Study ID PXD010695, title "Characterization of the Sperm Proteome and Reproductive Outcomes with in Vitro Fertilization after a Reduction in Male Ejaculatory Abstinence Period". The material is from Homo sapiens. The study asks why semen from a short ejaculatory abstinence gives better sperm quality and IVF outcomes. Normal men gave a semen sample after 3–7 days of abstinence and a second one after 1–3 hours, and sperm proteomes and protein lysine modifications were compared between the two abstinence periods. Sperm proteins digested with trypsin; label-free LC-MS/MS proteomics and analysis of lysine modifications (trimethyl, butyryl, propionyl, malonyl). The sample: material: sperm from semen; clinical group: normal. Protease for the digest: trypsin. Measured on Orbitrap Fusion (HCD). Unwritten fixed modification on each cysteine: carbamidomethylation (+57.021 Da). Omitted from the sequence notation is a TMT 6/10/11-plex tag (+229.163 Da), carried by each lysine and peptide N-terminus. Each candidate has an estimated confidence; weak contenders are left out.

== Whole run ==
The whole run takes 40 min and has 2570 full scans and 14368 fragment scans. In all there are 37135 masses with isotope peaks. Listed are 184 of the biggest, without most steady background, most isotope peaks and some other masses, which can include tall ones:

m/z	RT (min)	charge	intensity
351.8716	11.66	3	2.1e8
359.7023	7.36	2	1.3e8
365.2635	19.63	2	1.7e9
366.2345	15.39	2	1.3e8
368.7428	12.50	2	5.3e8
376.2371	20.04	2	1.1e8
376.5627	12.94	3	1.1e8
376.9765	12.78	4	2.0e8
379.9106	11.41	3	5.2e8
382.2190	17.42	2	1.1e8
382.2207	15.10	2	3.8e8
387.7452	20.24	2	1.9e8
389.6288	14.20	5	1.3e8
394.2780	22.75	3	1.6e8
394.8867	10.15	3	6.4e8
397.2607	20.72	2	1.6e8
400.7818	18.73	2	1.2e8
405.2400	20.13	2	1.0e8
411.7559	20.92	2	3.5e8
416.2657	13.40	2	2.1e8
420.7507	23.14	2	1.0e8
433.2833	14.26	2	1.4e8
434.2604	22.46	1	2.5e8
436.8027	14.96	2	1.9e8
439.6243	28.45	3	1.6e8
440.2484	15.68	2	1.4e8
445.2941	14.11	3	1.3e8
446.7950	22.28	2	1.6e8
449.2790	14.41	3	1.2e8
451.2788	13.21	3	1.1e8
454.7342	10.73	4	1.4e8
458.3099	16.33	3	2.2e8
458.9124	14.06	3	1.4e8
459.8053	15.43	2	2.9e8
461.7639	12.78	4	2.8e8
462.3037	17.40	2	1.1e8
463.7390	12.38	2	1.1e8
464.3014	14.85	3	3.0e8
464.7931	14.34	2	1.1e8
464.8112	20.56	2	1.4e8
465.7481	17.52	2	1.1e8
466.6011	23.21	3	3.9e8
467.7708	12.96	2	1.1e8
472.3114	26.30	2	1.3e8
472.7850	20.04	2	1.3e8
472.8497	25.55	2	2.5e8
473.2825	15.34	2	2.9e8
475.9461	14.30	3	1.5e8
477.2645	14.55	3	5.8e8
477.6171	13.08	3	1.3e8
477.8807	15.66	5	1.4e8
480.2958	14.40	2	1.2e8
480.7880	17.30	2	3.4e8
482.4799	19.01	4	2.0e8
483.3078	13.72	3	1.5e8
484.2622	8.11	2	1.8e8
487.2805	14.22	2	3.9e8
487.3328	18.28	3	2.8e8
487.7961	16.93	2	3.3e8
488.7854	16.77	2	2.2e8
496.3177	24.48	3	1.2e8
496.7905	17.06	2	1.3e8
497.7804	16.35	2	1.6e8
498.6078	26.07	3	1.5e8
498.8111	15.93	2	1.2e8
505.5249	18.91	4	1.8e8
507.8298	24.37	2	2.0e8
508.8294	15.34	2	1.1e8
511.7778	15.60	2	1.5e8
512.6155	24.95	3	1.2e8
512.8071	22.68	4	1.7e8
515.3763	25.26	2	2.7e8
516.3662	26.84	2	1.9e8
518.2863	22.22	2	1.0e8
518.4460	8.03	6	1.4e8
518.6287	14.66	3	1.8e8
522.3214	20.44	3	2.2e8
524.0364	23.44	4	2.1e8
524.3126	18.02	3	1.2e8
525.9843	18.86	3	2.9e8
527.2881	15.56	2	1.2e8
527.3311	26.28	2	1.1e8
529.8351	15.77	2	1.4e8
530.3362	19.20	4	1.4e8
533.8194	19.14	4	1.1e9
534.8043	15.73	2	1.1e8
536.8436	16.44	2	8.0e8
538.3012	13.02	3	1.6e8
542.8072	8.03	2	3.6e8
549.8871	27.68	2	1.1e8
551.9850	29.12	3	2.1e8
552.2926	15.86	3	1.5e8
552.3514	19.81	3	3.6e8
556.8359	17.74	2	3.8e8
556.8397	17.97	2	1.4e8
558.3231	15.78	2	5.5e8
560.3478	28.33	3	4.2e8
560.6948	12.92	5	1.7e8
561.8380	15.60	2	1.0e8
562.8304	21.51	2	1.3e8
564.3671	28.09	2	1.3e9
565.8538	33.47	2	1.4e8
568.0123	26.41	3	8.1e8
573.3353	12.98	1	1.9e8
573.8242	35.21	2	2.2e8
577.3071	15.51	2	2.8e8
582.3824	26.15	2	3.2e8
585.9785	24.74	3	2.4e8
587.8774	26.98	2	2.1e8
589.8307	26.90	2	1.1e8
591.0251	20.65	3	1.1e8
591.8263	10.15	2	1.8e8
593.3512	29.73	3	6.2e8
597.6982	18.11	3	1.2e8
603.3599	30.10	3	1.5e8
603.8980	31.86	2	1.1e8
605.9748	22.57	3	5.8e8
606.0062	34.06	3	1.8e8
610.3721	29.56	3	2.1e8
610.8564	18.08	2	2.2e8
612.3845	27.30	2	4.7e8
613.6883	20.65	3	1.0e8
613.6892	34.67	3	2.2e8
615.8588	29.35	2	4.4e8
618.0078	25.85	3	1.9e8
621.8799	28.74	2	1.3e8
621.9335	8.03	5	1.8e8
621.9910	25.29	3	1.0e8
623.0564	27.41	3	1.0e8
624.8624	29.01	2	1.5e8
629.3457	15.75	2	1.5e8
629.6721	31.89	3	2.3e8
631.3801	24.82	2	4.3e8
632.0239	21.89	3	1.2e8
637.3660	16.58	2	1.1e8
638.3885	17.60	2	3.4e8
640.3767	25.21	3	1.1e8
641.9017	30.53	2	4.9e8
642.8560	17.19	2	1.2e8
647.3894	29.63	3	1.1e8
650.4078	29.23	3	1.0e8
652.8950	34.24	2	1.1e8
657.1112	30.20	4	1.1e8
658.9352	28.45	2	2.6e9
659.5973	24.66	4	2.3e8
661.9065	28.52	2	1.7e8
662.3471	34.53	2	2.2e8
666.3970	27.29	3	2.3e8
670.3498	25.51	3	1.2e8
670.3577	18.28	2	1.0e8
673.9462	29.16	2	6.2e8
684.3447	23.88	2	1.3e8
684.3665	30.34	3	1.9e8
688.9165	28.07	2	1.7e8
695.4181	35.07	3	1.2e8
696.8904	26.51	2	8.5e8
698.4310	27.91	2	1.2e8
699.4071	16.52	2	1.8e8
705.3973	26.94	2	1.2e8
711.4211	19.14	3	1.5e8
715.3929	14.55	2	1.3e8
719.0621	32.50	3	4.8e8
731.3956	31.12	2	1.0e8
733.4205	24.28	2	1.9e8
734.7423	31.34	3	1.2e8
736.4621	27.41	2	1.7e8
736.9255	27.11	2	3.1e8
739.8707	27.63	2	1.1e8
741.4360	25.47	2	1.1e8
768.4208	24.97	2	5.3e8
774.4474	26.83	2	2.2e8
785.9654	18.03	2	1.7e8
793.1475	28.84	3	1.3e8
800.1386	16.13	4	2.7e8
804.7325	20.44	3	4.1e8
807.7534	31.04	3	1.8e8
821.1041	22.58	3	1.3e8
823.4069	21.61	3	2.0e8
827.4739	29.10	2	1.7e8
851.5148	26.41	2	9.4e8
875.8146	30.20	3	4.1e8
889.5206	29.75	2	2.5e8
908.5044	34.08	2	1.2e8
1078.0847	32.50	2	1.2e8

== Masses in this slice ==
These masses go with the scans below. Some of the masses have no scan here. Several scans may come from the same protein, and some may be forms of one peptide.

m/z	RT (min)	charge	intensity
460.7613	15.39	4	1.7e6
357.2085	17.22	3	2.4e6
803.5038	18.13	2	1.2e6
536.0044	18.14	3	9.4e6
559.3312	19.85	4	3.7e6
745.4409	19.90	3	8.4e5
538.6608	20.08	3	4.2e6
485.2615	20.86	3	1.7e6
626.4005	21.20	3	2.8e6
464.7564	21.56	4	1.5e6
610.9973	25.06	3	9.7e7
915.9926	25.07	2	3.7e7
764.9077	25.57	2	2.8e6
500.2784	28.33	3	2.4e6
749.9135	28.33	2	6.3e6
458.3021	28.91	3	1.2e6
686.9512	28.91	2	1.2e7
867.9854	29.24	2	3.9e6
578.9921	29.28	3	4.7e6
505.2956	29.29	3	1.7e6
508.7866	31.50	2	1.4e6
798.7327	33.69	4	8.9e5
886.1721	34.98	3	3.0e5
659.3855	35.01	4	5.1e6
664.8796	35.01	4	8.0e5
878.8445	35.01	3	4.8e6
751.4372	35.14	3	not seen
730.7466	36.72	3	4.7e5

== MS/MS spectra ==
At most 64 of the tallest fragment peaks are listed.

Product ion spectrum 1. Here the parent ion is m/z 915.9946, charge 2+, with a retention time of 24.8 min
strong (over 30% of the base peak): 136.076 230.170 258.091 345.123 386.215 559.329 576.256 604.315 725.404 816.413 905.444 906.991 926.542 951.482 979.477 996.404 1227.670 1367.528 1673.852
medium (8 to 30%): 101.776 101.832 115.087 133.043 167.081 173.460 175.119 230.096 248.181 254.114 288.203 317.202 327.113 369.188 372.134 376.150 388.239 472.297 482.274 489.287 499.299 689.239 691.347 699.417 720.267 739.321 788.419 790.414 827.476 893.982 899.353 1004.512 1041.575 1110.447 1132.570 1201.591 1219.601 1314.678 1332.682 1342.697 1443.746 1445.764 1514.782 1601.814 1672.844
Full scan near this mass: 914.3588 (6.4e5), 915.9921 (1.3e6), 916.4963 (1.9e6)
Labelled peaks: y1+ 175.119 | y3+ 386.215 | y4+ 499.299 | y6+ 699.417 | y7+ 827.476 | y8+ 926.542 | y9+ 1041.575 | y11+ 1227.670 | y12+ 1342.697 | y13+ 1443.746 | y14+ 1514.782 | b1+ 317.202 | b2+ 388.239 | b3+ 489.287 | b4+ 604.315 | b5+ 691.347 | b6+ 790.414 | b7+ 905.444 | b8+ 1004.512 | b9+ 1132.570 | b10+ 1219.601 | b11+ 1332.682 | b12+ 1445.764 | y3-NH3+ 369.188 | y4-NH3+ 482.274 | b10-H2O+ 1201.591 | b11-H2O+ 1314.678 | prec-H2O++ 906.991 | whole tag 230.170
Sequences that fit: {"SATDSVDVQSILPNR": "secure"}
From: Fibrous sheath-interacting protein 2 (FSIP2, Q5CZC0)

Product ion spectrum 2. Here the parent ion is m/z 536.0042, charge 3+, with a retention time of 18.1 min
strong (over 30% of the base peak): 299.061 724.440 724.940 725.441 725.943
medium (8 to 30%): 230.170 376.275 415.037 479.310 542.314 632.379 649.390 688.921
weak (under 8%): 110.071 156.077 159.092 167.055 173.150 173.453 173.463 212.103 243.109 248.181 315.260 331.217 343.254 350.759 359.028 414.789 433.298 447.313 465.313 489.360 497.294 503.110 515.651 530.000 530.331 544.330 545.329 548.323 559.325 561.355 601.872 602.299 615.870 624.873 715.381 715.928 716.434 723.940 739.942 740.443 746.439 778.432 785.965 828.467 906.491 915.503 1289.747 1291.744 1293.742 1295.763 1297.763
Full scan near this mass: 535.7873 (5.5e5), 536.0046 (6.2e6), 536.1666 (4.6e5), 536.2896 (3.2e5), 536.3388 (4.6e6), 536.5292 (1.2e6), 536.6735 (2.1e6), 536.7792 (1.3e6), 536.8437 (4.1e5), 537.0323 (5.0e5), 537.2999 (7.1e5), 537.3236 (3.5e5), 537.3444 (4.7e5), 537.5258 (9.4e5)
Labelled peaks: y1+ 376.275 | y2+ 489.360 | y3+ 649.390 | y4+ 778.432 | y5+ 906.491 | y6++ 632.379 | b1+ 343.254 | b2++ 350.759 | b3++ 414.789 | b4++ 479.310 | b5++ 559.325 | b6++ 615.870 | a1+ 315.260 | prec-H2O+++ 530.000 | prec-NH3+++ 530.331 | whole tag 230.170
Sequences that fit: {"LKQECLK": "probable"}
From: Fibrous sheath-interacting protein 2 (FSIP2, Q5CZC0) (or a close relative)

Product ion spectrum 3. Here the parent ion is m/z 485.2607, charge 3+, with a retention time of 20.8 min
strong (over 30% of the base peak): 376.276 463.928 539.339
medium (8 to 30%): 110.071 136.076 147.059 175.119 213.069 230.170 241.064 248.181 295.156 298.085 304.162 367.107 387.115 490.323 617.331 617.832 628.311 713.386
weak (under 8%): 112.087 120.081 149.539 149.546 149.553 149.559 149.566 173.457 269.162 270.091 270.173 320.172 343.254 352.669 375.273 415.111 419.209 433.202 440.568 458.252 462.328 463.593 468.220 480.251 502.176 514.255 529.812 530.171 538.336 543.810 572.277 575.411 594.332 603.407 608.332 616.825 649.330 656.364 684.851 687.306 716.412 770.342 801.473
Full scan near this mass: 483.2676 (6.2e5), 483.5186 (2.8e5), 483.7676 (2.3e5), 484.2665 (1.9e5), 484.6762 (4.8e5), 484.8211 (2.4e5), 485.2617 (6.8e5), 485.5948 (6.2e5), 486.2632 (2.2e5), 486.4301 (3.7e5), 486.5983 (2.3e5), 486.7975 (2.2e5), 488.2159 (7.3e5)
Labelled peaks: y1+ 175.119 | y2+ 304.162 | y3+ 433.202 | y4++ 295.156 | y5++ 352.669 | b1+ 343.254 | b2+ 490.323 | b3+ 603.407 | y4-NH3+ 572.277 | y5-NH3+ 687.306 | b5-CH4SO+ 801.473 | a2+ 462.328 | a3+ 575.411 | prec-CH4SO+++ 463.928 | imm R-NH3 112.087 | imm F 120.081 | whole tag 230.170
Sequences that fit: {"LFLM[Oxidation]DREER": "probable"}
From: Fibrous sheath-interacting protein 2 (FSIP2, Q5CZC0)

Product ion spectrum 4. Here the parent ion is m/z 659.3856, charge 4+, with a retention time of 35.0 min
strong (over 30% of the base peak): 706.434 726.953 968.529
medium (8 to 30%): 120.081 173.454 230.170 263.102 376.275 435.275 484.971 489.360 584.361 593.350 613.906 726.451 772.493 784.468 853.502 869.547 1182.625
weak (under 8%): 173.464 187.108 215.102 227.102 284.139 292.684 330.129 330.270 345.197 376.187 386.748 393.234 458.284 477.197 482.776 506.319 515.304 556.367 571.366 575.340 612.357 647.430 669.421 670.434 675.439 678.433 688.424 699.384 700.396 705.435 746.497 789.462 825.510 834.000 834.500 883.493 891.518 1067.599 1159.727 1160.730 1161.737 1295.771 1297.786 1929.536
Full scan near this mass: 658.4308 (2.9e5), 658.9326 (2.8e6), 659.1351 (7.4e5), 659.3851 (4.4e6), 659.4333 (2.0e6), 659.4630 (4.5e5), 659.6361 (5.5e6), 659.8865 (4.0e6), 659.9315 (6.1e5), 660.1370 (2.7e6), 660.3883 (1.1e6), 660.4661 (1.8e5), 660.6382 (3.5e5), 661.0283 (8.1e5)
Labelled peaks: y1+ 376.275 | y2+ 489.360 | y3+ 675.439 | y4+ 772.493 | y4++ 386.748 | y5+ 869.547 | y5++ 435.275 | y6++ 613.906 | y7++ 678.433 | y8++ 726.953 | y8+++ 484.971 | y9++ 784.468 | y10++ 834.000 | y11++ 891.518 | b1+ 393.234 | b2+ 506.319 | b3+ 593.350 | b4+ 706.434 | b5+ 853.502 | b6+ 968.529 | b7+ 1067.599 | b8+ 1182.625 | b11++ 883.493 | y7-H2O++ 669.421 | b3-H2O+ 575.340 | b4-H2O+ 688.424 | a5+ 825.510 | internal DV-CO 187.108 | internal DV 215.102 | internal PE 227.102 | internal FD 263.102 | internal PW 284.139 | internal DVD 330.129 | internal LFD 376.187 | internal FDVD 477.197 | internal PEK 584.361 | internal DPEK 699.384 | imm F 120.081 | whole tag 230.170 | y10++ isotope 834.500
Sequences that fit: {"YLSLFDVDPEKPPWLK": "secure"}
From: Fibrous sheath-interacting protein 2 (FSIP2, Q5CZC0)
Apparently also in the isolation window: DLIVSALK/2 at m/z 658.93, with b2+ 458.284 | b3+ 571.366 | y4+ 647.430 | b4+ 670.434 | y5+ 746.497

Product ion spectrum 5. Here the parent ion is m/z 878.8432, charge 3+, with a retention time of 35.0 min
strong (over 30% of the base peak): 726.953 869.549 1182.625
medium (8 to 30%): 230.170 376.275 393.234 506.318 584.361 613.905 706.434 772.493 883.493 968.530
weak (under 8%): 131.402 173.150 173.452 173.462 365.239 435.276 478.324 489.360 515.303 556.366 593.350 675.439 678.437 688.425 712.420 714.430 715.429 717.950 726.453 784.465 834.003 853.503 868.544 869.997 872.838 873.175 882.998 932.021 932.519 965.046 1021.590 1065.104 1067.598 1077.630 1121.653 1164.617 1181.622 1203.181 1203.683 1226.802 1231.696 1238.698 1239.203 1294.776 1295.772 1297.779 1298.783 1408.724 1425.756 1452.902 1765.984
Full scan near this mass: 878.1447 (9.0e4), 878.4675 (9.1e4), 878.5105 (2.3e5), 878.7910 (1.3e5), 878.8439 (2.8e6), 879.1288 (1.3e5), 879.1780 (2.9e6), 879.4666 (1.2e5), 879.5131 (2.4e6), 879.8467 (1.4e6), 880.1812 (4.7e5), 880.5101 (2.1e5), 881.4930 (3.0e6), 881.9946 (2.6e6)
The same neutral mass as scan 4, at another charge and at about the same time. Shared peaks include that scan's y3+, y4+, y5+, y5++, y6++, y8++, y9++ and y10++.
Labelled peaks: y1+ 376.275 | y2+ 489.360 | y3+ 675.439 | y4+ 772.493 | y5+ 869.549 | y5++ 435.276 | y6+ 1226.802 | y6++ 613.905 | y8+ 1452.902 | y8++ 726.953 | y9++ 784.465 | y10++ 834.003 | y12++ 965.046 | y13++ 1021.590 | y14++ 1065.104 | y15++ 1121.653 | b1+ 393.234 | b2+ 506.318 | b3+ 593.350 | b4+ 706.434 | b5+ 853.503 | b6+ 968.530 | b7+ 1067.598 | b8+ 1182.625 | b10+ 1408.724 | b11+ 1765.984 | b11++ 883.493 | b12++ 932.021 | y8-H2O++ 717.950 | y11-NH3++ 882.998 | b4-H2O+ 688.425 | b8-H2O+ 1164.617 | a1+ 365.239 | a2+ 478.324 | a4+ 678.437 | prec-H2O+++ 872.838 | prec-NH3+++ 873.175 | internal PEK 584.361 | whole tag 230.170 | b12++ isotope 932.519
Sequences that fit: {"YLSLFDVDPEKPPWLK": "secure"}
From: Fibrous sheath-interacting protein 2 (FSIP2, Q5CZC0)

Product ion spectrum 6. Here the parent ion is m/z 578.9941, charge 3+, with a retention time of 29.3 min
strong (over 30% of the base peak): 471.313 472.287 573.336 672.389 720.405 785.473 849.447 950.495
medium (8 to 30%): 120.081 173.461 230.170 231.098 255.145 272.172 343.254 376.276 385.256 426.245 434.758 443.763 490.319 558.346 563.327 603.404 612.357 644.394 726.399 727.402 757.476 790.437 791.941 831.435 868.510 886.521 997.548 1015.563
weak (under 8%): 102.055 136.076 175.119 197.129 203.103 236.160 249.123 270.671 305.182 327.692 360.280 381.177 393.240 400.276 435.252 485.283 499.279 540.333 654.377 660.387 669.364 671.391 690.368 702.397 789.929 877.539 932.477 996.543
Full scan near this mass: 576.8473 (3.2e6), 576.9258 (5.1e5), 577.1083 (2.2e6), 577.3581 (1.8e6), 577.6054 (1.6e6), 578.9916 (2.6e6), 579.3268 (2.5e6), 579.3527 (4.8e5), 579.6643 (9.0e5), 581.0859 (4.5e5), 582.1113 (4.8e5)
Labelled peaks: y1+ 175.119 | y2+ 272.172 | y3+ 385.256 | y4+ 472.287 | y5+ 573.336 | y6+ 720.405 | y7+ 849.447 | y8+ 950.495 | b1+ 343.254 | b2+ 471.313 | b3+ 558.346 | b4+ 672.389 | b5+ 785.473 | b6+ 886.521 | b7+ 1015.563 | y2-NH3+ 255.145 | y6-H2O+ 702.397 | y7-H2O+ 831.435 | y8-H2O+ 932.477 | b3-H2O+ 540.333 | b4-H2O+ 654.377 | b6-H2O+ 868.510 | b7-H2O+ 997.548 | a4+ 644.394 | a5+ 757.476 | internal TE-CO 203.103 | internal TE 231.098 | internal FT 249.123 | imm E 102.055 | imm F 120.081 | whole tag 230.170
Sequences that fit: {"LQSNLTEFTSLPR": "secure"}
From: Fibrous sheath-interacting protein 2 (FSIP2, Q5CZC0)

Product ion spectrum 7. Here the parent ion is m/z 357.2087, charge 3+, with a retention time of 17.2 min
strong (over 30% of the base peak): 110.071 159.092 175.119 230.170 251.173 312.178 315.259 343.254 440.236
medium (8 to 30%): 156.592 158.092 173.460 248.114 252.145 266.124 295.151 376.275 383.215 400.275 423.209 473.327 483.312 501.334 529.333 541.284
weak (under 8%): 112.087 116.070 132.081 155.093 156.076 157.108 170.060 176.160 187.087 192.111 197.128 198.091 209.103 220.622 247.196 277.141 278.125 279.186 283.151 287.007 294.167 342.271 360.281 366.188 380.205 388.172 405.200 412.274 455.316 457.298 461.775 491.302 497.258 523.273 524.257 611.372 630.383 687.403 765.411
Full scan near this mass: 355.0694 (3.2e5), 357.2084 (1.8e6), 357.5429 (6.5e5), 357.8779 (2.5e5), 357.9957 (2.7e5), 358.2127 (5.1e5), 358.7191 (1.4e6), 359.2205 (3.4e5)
Labelled peaks: y1+ 175.119 | y2+ 312.178 | y2++ 156.592 | y3+ 383.215 | y3++ 192.111 | y4+ 440.236 | y4++ 220.622 | y5+ 541.284 | b1+ 343.254 | b2+ 529.333 | b3+ 630.383 | b4+ 687.403 | y1-H2O+ 157.108 | y1-NH3+ 158.092 | y2-H2O+ 294.167 | y2-NH3+ 295.151 | y3-NH3+ 366.188 | y4-NH3+ 423.209 | y5-H2O+ 523.273 | y5-NH3+ 524.257 | a1+ 315.259 | a2+ 501.334 | internal AH 209.103 | internal GAH 266.124 | imm H 110.071 | imm R-NH3 112.087 | imm W 159.092 | whole tag 230.170
Sequences that fit: {"LWTGAHR": "secure"}
From: Lipase maturation factor 2 (LMF2, Q9BU23)

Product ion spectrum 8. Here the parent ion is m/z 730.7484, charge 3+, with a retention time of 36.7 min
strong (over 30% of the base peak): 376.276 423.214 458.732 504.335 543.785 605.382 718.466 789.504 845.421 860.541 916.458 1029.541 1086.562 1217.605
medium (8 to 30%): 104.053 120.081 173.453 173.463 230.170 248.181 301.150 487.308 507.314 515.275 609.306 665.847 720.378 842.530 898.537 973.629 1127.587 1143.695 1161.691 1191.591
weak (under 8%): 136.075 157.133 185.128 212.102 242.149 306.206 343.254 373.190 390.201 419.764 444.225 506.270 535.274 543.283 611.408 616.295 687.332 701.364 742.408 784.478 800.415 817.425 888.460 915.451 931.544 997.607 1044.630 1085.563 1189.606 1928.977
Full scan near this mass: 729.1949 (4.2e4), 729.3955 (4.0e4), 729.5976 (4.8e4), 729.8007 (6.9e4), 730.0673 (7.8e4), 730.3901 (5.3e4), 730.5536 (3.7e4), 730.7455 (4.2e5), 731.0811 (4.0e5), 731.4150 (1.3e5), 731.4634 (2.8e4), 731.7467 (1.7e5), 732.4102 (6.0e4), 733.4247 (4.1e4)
Labelled peaks: y1+ 376.276 | y2+ 504.335 | y3+ 605.382 | y4+ 718.466 | y5+ 789.504 | y6+ 860.541 | y7+ 973.629 | y9+ 1161.691 | b6+ 845.421 | b7+ 916.458 | b8+ 1029.541 | b9+ 1086.562 | b10+ 1217.605 | y6-H2O+ 842.530 | a6+ 817.425 | a7+ 888.460 | a10+ 1189.606 | internal IA-CO 157.133 | internal IA 185.128 | internal AIG 242.149 | internal AIGM 373.190 | imm M 104.053 | whole tag 230.170
Sequences that fit: {"GDESNIAIGMIAALTQK": "secure"}
From: Fibrous sheath-interacting protein 2 (FSIP2, Q5CZC0)

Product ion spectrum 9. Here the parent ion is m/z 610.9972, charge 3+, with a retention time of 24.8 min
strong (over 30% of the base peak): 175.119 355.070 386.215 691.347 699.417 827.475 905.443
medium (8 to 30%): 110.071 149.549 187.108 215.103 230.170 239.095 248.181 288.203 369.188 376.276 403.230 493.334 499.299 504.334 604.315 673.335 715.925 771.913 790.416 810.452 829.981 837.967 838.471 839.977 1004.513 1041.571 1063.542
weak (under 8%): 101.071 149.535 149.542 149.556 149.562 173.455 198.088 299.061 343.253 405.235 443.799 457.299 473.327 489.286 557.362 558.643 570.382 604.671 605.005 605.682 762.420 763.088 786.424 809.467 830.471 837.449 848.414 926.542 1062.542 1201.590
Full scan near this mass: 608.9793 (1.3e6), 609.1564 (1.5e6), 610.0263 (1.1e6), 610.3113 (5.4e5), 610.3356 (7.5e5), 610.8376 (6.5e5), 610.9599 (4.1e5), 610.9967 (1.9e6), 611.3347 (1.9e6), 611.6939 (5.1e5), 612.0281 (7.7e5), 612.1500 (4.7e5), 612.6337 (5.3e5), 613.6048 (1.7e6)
Same neutral mass as scan 1, at another charge and at about the same time. The peaks in common include that scan's b8+, y1+, y3+, y4+, y6+, y7+, y8+ and y9+.
Labelled peaks: y1+ 175.119 | y3+ 386.215 | y4+ 499.299 | y6+ 699.417 | y7+ 827.475 | y8+ 926.542 | y9+ 1041.571 | b3+ 489.286 | b4+ 604.315 | b5+ 691.347 | b6+ 790.416 | b7+ 905.443 | b8+ 1004.513 | y3-NH3+ 369.188 | y7-H2O+ 809.467 | y7-NH3+ 810.452 | y7-H2O++ 405.235 | b5-H2O+ 673.335 | b10-H2O+ 1201.590 | a6+ 762.420 | internal SV 187.108 | internal VD 215.103 | imm Q 101.071 | whole tag 230.170
Sequences that fit: {"SATDSVDVQSILPNR": "secure"}
From: Fibrous sheath-interacting protein 2 (FSIP2, Q5CZC0)

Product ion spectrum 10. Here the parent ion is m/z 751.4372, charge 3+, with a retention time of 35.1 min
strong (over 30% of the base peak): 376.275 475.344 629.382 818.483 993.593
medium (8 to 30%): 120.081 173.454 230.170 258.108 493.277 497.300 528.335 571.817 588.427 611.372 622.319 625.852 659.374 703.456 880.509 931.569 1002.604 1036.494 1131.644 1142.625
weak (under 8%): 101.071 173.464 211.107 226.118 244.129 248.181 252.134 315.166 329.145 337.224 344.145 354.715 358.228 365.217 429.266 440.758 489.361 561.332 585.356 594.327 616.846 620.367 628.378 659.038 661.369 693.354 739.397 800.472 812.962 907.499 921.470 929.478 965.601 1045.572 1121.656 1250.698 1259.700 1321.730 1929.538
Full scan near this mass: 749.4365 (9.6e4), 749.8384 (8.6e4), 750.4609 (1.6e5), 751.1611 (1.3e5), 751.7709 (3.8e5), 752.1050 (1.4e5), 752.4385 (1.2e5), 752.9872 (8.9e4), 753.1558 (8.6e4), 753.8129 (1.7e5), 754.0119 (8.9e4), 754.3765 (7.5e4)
Labelled peaks: y1+ 376.275 | y2+ 475.344 | y3+ 588.427 | y4+ 703.456 | y5+ 818.483 | y6+ 931.569 | y7+ 1002.604 | y8+ 1131.644 | y9+ 1259.700 | b1+ 358.228 | b2+ 429.266 | b3+ 528.335 | b4+ 629.382 | b7+ 880.509 | b8+ 993.593 | b9+ 1121.656 | b10+ 1250.698 | b11+ 1321.730 | y5-H2O+ 800.472 | b4-H2O+ 611.372 | a8+ 965.601 | internal PPG 252.134 | internal QE 258.108 | internal QEA 329.145 | internal IN[Deamidated]D 344.145 | internal PPGL 365.217 | internal PPGLQ 493.277 | internal PPGLQE 622.319 | imm Q 101.071 | whole tag 230.170
Sequences that fit: {"QAVTPPGLQEAIN[Deamidated]DLVK": "secure"}
From: Phosphoacetylglucosamine mutase (PGM3, O95394)

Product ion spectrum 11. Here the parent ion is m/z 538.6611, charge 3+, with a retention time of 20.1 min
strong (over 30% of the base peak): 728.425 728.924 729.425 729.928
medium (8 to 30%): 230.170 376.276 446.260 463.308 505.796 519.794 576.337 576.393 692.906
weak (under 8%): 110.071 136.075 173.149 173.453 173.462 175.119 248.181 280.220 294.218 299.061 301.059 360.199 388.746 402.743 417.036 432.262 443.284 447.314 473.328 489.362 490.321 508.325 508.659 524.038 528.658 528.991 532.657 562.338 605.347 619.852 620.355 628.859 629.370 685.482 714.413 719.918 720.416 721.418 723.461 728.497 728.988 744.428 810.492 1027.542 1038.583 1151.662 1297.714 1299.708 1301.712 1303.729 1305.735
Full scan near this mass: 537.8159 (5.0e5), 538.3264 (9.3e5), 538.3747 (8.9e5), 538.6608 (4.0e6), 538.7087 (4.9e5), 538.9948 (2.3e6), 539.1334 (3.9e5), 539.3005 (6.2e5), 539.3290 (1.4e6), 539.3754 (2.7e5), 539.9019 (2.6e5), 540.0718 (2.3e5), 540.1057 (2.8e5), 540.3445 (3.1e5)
Labelled peaks: y1+ 376.276 | y2+ 463.308 | y3+ 576.393 | y4+ 723.461 | y5+ 810.492 | y7+ 1027.542 | b1++ 294.218 | b3++ 402.743 | b4++ 446.260 | b5+ 1038.583 | b5++ 519.794 | b6+ 1151.662 | b6++ 576.337 | b7++ 619.852 | prec-H2O+++ 532.657 | whole tag 230.170 | b7++ isotope 620.355
Sequences that fit: {"KGCSFLSK": "secure"}
From: Fibrous sheath-interacting protein 2 (FSIP2, Q5CZC0)

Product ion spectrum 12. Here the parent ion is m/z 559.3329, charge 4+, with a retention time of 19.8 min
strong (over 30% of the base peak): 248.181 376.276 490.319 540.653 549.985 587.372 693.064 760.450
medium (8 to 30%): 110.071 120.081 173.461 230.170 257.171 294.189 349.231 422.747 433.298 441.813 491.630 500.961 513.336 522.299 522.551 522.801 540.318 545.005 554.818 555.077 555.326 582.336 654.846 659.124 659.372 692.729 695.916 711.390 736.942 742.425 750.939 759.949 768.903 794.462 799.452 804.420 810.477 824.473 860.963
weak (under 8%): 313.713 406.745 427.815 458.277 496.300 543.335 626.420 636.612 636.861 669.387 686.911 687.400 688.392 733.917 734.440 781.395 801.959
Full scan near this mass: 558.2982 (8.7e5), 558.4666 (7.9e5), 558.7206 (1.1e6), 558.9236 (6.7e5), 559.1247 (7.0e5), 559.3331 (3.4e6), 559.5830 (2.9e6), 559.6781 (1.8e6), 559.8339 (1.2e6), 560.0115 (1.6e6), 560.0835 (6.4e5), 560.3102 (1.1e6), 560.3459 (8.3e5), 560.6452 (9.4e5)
Labelled peaks: y1+ 376.276 | y2+ 433.298 | y3+ 490.319 | y4+ 587.372 | y4++ 294.189 | y5+ 734.440 | y9++ 695.916 | y11++ 801.959 | b5++ 422.747 | b8++ 686.911 | b8+++ 458.277 | b9++ 750.939 | b9+++ 500.961 | b10++ 824.473 | b10+++ 549.985 | b11+++ 582.336 | y9-NH3++ 687.400 | b9-NH3++ 742.425 | prec-NH3++++ 555.077 | imm F 120.081 | whole tag 230.170 | prec-NH3++++ isotope 555.326
Sequences that fit: {"VFRPDKGNQFPGGK": "secure"}
From: Fibrous sheath-interacting protein 2 (FSIP2, Q5CZC0)

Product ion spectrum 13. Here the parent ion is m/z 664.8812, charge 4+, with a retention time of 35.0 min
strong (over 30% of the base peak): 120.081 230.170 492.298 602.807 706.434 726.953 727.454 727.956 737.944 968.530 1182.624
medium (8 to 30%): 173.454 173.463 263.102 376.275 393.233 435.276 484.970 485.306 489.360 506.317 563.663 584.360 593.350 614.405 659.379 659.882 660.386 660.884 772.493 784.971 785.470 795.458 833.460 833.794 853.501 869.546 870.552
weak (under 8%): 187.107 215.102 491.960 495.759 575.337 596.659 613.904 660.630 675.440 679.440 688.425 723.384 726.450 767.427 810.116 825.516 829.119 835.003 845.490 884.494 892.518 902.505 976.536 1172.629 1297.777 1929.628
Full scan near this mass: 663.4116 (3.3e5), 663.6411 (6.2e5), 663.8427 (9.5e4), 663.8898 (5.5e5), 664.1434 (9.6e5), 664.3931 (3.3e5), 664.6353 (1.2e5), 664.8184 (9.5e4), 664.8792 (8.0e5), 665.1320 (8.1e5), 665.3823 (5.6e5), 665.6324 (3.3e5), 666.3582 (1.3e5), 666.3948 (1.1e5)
Relative to scan 4, this peptide measures about 21.98 Da heavier. The peaks in common include scan 4's y2+, y3+, y4+, y5+, y5++, y6++, y8++ and y8+++. Moved by the same mass, divided by the ion's charge: that scan's y9++ to 795.458, y11++ to 902.505.
Labelled peaks: y1+ 376.275 | y2+ 489.360 | y3+ 675.440 | y4+ 772.493 | y5+ 869.546 | y5++ 435.276 | y6++ 613.904 | y8++ 726.953 | y8+++ 484.970 | y9++ 795.458 | y10+++ 563.663 | y11++ 902.505 | b1+ 393.233 | b2+ 506.317 | b3+ 593.350 | b4+ 706.434 | b5+ 853.501 | b6+ 968.530 | b3-H2O+ 575.337 | b4-H2O+ 688.425 | internal PEK 584.360 | imm F 120.081 | whole tag 230.170 | y8+++ isotope 485.306 | y8++ isotope 727.454 | y8++ 2nd isotope 727.956
Sequences that fit: {"YLSLFDVDPEKPPWLK + a sodium ion in place of a proton (+21.982 Da) (site open)": "probable"}
From: Fibrous sheath-interacting protein 2 (FSIP2, Q5CZC0)

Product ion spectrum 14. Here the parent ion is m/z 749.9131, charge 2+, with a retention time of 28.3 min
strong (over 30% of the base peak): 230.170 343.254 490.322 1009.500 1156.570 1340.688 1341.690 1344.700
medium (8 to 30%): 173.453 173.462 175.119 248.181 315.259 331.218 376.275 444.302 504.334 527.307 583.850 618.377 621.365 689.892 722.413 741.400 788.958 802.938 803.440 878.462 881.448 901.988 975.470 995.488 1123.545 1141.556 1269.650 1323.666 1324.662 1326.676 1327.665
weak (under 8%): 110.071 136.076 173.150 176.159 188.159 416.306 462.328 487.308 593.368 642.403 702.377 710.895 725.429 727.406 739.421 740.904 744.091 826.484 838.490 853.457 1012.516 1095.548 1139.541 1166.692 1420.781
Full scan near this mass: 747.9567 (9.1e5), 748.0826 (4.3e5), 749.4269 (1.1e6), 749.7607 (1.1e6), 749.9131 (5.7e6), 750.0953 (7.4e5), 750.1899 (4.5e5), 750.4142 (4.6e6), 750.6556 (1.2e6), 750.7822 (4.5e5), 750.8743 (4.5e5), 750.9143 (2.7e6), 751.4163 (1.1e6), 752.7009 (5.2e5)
Labelled peaks: y1+ 376.275 | y2+ 504.334 | y3+ 618.377 | y5+ 878.462 | y6+ 1009.500 | y7+ 1156.570 | b1+ 343.254 | b2+ 490.322 | b3+ 621.365 | b5+ 881.448 | b6+ 995.488 | b7+ 1123.545 | y2-NH3+ 487.308 | y7-NH3+ 1139.541 | a1+ 315.259 | a2+ 462.328 | a3+ 593.368 | a7+ 1095.548 | prec-H2O++ 740.904 | prec-NH3++ 741.400 | whole tag 230.170
Sequences that fit: {"LFMEMNQK": "secure"}
From: Serine/threonine-protein phosphatase 2A 56 kDa regulatory subunit delta isoform (PPP2R5D, Q14738) (or a close relative)

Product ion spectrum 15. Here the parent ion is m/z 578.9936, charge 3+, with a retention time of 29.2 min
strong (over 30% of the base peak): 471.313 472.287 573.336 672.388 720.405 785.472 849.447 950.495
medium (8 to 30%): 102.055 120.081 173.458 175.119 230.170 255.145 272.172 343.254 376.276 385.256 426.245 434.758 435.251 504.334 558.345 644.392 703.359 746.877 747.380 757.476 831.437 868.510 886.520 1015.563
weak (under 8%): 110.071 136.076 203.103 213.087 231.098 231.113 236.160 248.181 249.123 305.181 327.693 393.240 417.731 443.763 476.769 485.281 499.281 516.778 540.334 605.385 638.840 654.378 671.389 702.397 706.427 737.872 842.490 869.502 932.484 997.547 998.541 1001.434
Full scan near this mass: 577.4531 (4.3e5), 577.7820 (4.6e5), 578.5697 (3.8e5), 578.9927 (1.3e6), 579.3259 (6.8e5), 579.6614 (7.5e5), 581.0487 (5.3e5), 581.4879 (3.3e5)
Same precursor as scan 6 and at about the same time. Recurring here: scan 6's y1+, y2+, y3+, y4+, y5+, y6+, y7+ and y8+.
Labelled peaks: y1+ 175.119 | y2+ 272.172 | y3+ 385.256 | y4+ 472.287 | y5+ 573.336 | y6+ 720.405 | y7+ 849.447 | y8+ 950.495 | b1+ 343.254 | b2+ 471.313 | b3+ 558.345 | b4+ 672.388 | b5+ 785.472 | b6+ 886.520 | b7+ 1015.563 | y2-NH3+ 255.145 | y6-H2O+ 702.397 | y7-H2O+ 831.437 | y8-H2O+ 932.484 | b3-H2O+ 540.334 | b4-H2O+ 654.378 | b6-H2O+ 868.510 | b6-NH3+ 869.502 | b7-H2O+ 997.547 | b7-NH3+ 998.541 | a4+ 644.392 | a5+ 757.476 | internal TE-CO 203.103 | internal TE-H2O 213.087 | internal TE 231.098 | internal FT-H2O 231.113 | internal FT 249.123 | imm E 102.055 | imm F 120.081 | whole tag 230.170
Sequences that fit: {"LQSNLTEFTSLPR": "secure"}
From: Fibrous sheath-interacting protein 2 (FSIP2, Q5CZC0)

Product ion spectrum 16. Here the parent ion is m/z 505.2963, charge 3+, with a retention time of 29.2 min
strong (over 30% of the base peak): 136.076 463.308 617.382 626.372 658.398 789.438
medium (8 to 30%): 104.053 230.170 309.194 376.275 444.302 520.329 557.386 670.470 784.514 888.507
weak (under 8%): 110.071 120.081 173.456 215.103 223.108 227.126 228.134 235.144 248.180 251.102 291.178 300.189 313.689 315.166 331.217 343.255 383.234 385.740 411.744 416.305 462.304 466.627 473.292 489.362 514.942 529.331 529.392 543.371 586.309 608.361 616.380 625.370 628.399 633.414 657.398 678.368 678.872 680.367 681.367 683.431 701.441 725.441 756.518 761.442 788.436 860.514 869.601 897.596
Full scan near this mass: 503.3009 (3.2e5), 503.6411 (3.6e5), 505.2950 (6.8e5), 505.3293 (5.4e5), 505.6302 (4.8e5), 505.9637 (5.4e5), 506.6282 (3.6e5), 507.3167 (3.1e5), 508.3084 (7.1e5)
Labelled peaks: y1+ 376.275 | y2+ 463.308 | y3+ 626.372 | y3++ 313.689 | y4+ 725.441 | b1+ 331.217 | b2+ 444.302 | b3+ 543.371 | b4+ 658.398 | b5+ 789.438 | b6+ 888.507 | y3-H2O+ 608.361 | a2+ 416.305 | a5+ 761.442 | a6+ 860.514 | internal VD 215.103 | internal YS-CO 223.108 | internal YS 251.102 | imm M 104.053 | imm Y 136.076 | whole tag 230.170
Sequences that fit: {"TIVDMVYSK": "secure"}
From: Fibrous sheath-interacting protein 2 (FSIP2, Q5CZC0)

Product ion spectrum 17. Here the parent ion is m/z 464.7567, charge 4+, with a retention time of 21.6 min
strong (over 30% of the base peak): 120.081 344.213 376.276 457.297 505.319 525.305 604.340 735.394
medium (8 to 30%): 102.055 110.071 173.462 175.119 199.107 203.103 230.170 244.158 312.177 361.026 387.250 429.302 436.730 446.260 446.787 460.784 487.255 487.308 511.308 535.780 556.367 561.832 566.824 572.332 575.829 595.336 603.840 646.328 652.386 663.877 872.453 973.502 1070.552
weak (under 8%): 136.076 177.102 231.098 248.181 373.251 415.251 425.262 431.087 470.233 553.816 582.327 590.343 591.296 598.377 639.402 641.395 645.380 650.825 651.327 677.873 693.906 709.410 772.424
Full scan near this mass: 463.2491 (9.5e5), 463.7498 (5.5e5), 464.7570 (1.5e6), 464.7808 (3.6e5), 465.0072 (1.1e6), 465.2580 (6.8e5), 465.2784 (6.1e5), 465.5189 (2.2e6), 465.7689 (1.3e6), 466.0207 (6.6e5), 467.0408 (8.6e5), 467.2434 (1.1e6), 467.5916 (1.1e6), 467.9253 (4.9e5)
Labelled peaks: y1+ 175.119 | y2+ 312.177 | y3+ 425.262 | y4+ 572.332 | y5+ 735.394 | y6+ 872.453 | y6++ 436.730 | y7+ 973.502 | y7++ 487.255 | y8+ 1070.552 | y8++ 535.780 | y10++ 650.825 | b1+ 344.213 | b2+ 457.297 | b3+ 556.367 | y9-H2O++ 591.296 | b4-H2O+ 639.402 | a2+ 429.302 | internal PT 199.107 | internal TE-CO 203.103 | internal TE 231.098 | imm E 102.055 | imm H 110.071 | imm F 120.081 | imm Y 136.076 | whole tag 230.170 | y10++ isotope 651.327
Sequences that fit: {"NLVTEPTHYFIHR": "secure"}
From: Fibrous sheath-interacting protein 2 (FSIP2, Q5CZC0)

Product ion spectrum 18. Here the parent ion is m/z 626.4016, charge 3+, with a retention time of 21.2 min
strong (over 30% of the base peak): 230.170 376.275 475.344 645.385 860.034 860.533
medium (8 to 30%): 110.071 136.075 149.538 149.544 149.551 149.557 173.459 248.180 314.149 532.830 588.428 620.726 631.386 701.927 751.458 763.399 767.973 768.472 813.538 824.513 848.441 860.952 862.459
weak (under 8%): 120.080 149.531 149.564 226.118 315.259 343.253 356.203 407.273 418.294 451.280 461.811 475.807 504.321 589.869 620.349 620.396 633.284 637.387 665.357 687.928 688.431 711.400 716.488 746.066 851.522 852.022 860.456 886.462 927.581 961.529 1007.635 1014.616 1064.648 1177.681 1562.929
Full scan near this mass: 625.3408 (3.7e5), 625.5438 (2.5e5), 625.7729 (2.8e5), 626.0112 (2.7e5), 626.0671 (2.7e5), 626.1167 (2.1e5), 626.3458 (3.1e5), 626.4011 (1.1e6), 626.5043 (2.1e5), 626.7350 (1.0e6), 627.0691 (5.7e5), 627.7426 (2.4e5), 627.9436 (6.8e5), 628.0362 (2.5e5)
Labelled peaks: y1+ 376.275 | y2+ 475.344 | y3+ 588.428 | y4+ 716.488 | y5+ 813.538 | y5++ 407.273 | y7+ 927.581 | y8+ 1014.616 | y9+ 1177.681 | y10++ 767.973 | b1+ 343.253 | b4++ 475.807 | b5+ 1007.635 | b5++ 504.321 | b6+ 1064.648 | b6++ 532.830 | b8++ 645.385 | b9++ 701.927 | b10++ 751.458 | a1+ 315.259 | prec-H2O+++ 620.396 | prec-NH3+++ 620.726 | imm Y 136.075 | whole tag 230.170 | y10++ isotope 768.472
Sequences that fit: {"IKYSGGPQIVK": "secure"}
From: Serine/threonine-protein phosphatase 2A 56 kDa regulatory subunit delta isoform (PPP2R5D, Q14738)

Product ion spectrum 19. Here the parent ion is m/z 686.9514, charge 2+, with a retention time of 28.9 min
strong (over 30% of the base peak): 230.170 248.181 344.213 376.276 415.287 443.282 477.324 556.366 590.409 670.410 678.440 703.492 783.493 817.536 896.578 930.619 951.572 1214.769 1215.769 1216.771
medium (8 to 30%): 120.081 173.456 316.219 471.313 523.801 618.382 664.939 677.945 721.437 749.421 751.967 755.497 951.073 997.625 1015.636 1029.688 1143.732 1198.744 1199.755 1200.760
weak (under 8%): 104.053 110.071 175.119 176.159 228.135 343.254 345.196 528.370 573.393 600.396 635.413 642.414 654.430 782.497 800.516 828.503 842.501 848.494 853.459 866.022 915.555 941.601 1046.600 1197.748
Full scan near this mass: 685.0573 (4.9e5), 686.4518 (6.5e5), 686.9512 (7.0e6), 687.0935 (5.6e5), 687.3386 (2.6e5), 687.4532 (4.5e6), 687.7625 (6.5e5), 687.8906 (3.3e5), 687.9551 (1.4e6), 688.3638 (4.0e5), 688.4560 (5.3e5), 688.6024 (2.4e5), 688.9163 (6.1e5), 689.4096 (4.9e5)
Labelled peaks: y1+ 376.276 | y2+ 477.324 | y3+ 590.409 | y4+ 703.492 | y5+ 817.536 | y6+ 930.619 | y7+ 1029.688 | b1+ 344.213 | b2+ 443.282 | b3+ 556.366 | b4+ 670.410 | b5+ 783.493 | b6+ 896.578 | b7+ 997.625 | y5-NH3+ 800.516 | a1+ 316.219 | a2+ 415.287 | a3+ 528.370 | a4+ 642.414 | a5+ 755.497 | prec-H2O++ 677.945 | prec-NH3++ 678.440 | internal LN 228.135 | whole tag 230.170
Sequences that fit: {"NVLNIITK": "secure"}
From: Fibrous sheath-interacting protein 2 (FSIP2, Q5CZC0)

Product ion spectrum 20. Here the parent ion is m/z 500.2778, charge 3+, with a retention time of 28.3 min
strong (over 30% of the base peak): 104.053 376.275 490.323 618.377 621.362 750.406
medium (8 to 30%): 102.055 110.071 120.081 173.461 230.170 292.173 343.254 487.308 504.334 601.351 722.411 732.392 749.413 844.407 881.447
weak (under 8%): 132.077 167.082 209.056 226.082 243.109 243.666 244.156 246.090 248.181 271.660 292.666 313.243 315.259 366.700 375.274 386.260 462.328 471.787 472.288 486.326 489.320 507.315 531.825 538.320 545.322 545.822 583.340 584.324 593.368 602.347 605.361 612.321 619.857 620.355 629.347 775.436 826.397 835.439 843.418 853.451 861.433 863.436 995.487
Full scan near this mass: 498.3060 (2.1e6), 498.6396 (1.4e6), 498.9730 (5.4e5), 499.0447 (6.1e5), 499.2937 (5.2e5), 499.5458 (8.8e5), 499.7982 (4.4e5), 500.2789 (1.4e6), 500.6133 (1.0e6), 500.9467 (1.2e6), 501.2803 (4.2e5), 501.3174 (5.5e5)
Same neutral mass as scan 14, at another charge and at about the same time. The peaks in common include that scan's b1+, b2+, b3+, b5+, b6+, y1+, y2+ and y3+.
Labelled peaks: y1+ 376.275 | y2+ 504.334 | y3+ 618.377 | y4+ 749.413 | b1+ 343.254 | b2+ 490.323 | b3+ 621.362 | b4+ 750.406 | b5+ 881.447 | b6+ 995.487 | y2-H2O+ 486.326 | y2-NH3+ 487.308 | y2-NH3++ 244.156 | y3-NH3+ 601.351 | y4-NH3++ 366.700 | y5-NH3+ 861.433 | b4-H2O+ 732.392 | b5-H2O+ 863.436 | a1+ 315.259 | a2+ 462.328 | a3+ 593.368 | a4+ 722.411 | a5+ 853.451 | internal NQ 243.109 | internal MN 246.090 | imm E 102.055 | imm M 104.053 | imm F 120.081 | whole tag 230.170
Sequences that fit: {"LFMEMNQK": "secure"}
From: Serine/threonine-protein phosphatase 2A 56 kDa regulatory subunit delta isoform (PPP2R5D, Q14738) (or a close relative)

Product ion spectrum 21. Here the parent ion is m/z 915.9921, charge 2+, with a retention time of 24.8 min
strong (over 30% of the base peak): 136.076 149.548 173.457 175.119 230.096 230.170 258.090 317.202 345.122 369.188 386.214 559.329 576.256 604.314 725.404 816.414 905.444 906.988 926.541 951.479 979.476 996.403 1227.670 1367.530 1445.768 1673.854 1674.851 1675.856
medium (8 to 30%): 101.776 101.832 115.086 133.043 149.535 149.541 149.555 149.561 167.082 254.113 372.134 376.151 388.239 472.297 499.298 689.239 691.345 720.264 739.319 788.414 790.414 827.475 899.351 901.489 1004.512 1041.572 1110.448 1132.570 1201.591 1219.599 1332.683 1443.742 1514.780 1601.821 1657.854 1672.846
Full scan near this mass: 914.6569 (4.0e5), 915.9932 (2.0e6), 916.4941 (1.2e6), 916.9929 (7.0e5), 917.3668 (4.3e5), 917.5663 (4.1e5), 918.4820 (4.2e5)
The same neutral mass as scan 9, at another charge and at about the same time. The peaks in common include scan 9's b7+, b8+, y1+, y3+, y4+, y7+, y8+ and y9+.
Labelled peaks: y1+ 175.119 | y3+ 386.214 | y4+ 499.298 | y7+ 827.475 | y8+ 926.541 | y9+ 1041.572 | y11+ 1227.670 | y13+ 1443.742 | y14+ 1514.780 | b1+ 317.202 | b2+ 388.239 | b4+ 604.314 | b5+ 691.345 | b6+ 790.414 | b7+ 905.444 | b8+ 1004.512 | b9+ 1132.570 | b10+ 1219.599 | b11+ 1332.683 | b12+ 1445.768 | y3-NH3+ 369.188 | b10-H2O+ 1201.591 | prec-H2O++ 906.988 | whole tag 230.170
Sequences that fit: {"SATDSVDVQSILPNR": "secure"}
From: Fibrous sheath-interacting protein 2 (FSIP2, Q5CZC0)

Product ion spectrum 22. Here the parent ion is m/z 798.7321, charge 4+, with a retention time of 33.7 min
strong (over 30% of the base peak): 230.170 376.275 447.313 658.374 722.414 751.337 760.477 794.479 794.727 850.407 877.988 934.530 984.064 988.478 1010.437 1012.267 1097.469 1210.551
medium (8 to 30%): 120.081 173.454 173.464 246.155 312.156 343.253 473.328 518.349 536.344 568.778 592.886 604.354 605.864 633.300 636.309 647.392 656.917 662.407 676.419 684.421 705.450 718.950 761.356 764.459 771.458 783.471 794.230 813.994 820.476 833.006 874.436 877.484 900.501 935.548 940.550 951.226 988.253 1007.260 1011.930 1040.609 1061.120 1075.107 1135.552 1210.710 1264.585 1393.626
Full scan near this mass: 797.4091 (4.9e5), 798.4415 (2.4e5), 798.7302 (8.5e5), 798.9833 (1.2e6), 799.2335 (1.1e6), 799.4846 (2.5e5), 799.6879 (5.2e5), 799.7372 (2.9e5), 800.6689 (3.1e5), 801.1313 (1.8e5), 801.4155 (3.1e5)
Labelled peaks: y1+ 376.275 | y6+ 1210.710 | y6++ 605.864 | y7++ 662.407 | y8++ 718.950 | y9++ 783.471 | y10++ 833.006 | y12++ 940.550 | y14++ 1061.120 | b1+ 343.253 | b5++ 536.344 | b6++ 592.886 | b7++ 656.917 | b9++ 764.459 | b10++ 813.994 | prec-H2O++++ 794.230 | prec-NH3++++ 794.479 | imm F 120.081 | whole tag 230.170 | prec-NH3++++ isotope 794.727
Sequences that fit: {"LIKEELQSQVELLNSFEKK": "secure"}
From: Tripeptidyl-peptidase 2 (TPP2, P29144)
Apparently also in the isolation window: EADESLNFEEQILEAAK/3 at m/z 798.76, with y2+ 447.313 | y3+ 518.349 | y4+ 647.392 | y5+ 760.477 | b5+ 761.356 | b6+ 874.436 | b7+ 988.478 | b8+ 1135.552 | b9+ 1264.585 | b10+ 1393.626

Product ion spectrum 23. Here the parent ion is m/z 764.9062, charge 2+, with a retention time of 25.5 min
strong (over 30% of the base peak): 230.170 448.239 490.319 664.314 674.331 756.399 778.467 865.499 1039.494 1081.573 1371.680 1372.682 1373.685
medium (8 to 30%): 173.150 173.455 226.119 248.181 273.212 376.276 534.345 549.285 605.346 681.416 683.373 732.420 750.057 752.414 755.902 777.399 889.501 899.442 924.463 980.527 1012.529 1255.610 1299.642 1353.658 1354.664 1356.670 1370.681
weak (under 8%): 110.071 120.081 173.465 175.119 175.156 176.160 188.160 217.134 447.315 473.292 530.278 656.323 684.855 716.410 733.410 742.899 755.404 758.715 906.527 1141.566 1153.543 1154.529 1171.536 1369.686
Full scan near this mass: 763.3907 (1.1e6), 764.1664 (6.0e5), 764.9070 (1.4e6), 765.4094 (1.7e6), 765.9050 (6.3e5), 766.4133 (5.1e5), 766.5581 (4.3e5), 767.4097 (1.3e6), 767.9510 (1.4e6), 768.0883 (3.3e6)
Labelled peaks: y1+ 376.276 | y2+ 490.319 | y3+ 605.346 | y4+ 752.414 | y5+ 865.499 | y6+ 980.527 | y7+ 1081.573 | b1+ 448.239 | b2+ 549.285 | b3+ 664.314 | b4+ 777.399 | b5+ 924.463 | b6+ 1039.494 | b7+ 1153.543 | y2-NH3+ 473.292 | prec-H2O++ 755.902 | prec-NH3++ 756.399 | imm F 120.081 | whole tag 230.170
Sequences that fit: {"W[Dioxidation]TDLFDNK": "probable"}
From: Tripeptidyl-peptidase 2 (TPP2, P29144)

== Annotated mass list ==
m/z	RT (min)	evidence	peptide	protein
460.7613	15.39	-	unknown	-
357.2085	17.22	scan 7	LWTGAHR	LMF2
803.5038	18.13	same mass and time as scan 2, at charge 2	LKQECLK	FSIP2 (or a close relative)
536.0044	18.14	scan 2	LKQECLK	FSIP2 (or a close relative)
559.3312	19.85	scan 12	VFRPDKGNQFPGGK	FSIP2
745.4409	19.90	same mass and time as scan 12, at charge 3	VFRPDKGNQFPGGK	FSIP2
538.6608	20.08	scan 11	KGCSFLSK	FSIP2
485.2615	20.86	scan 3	LFLM[Oxidation]DREER	FSIP2
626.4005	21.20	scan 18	IKYSGGPQIVK	PPP2R5D
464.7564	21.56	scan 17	NLVTEPTHYFIHR	FSIP2
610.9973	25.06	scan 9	SATDSVDVQSILPNR	FSIP2
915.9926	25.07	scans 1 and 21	SATDSVDVQSILPNR	FSIP2
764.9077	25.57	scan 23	W[Dioxidation]TDLFDNK	TPP2
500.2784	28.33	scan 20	LFMEMNQK	PPP2R5D (or a close relative)
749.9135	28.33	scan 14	LFMEMNQK	PPP2R5D (or a close relative)
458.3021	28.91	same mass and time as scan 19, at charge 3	NVLNIITK	FSIP2
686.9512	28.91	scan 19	NVLNIITK	FSIP2
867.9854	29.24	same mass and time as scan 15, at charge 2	LQSNLTEFTSLPR	FSIP2
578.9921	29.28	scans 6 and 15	LQSNLTEFTSLPR	FSIP2
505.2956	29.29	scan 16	TIVDMVYSK	FSIP2
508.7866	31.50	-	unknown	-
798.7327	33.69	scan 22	LIKEELQSQVELLNSFEKK	TPP2
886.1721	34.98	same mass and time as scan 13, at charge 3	YLSLFDVDPEKPPWLK + a sodium ion in place of a proton (+21.982 Da) (site open)	FSIP2
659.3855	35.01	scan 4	YLSLFDVDPEKPPWLK	FSIP2
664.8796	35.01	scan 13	YLSLFDVDPEKPPWLK + a sodium ion in place of a proton (+21.982 Da) (site open)	FSIP2
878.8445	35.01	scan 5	YLSLFDVDPEKPPWLK	FSIP2
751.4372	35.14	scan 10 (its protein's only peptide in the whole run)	QAVTPPGLQEAIN[Deamidated]DLVK	PGM3 (rests on one peptide)
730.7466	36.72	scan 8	GDESNIAIGMIAALTQK	FSIP2

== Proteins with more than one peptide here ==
- Scans 1, 2, 3, 4, 5, 6, 8, 9, 11, 12, 13, 15, 16, 17, 19 and 21: 11 peptides of Fibrous sheath-interacting protein 2 (FSIP2, Q5CZC0). These scans cover residues 227-235, 1232-1247, 1385-1399, 4117-4129, 4696-4704, 5094-5101, 5215-5222, 5371-5387, 5846-5859, 6554-6560 and 6780-6792 of its 6907 residues. 1 of the peptides could also come from a close relative.
- Scans 14, 18 and 20: 2 peptides of Serine/threonine-protein phosphatase 2A 56 kDa regulatory subunit delta isoform (PPP2R5D, Q14738). These scans cover residues 72-82 and 472-479 of its 602 residues. 1 of the peptides could also come from a close relative.
- Scans 22 and 23: 2 peptides of Tripeptidyl-peptidase 2 (TPP2, P29144). These scans cover residues 169-187 and 1173-1180 of its 1249 residues.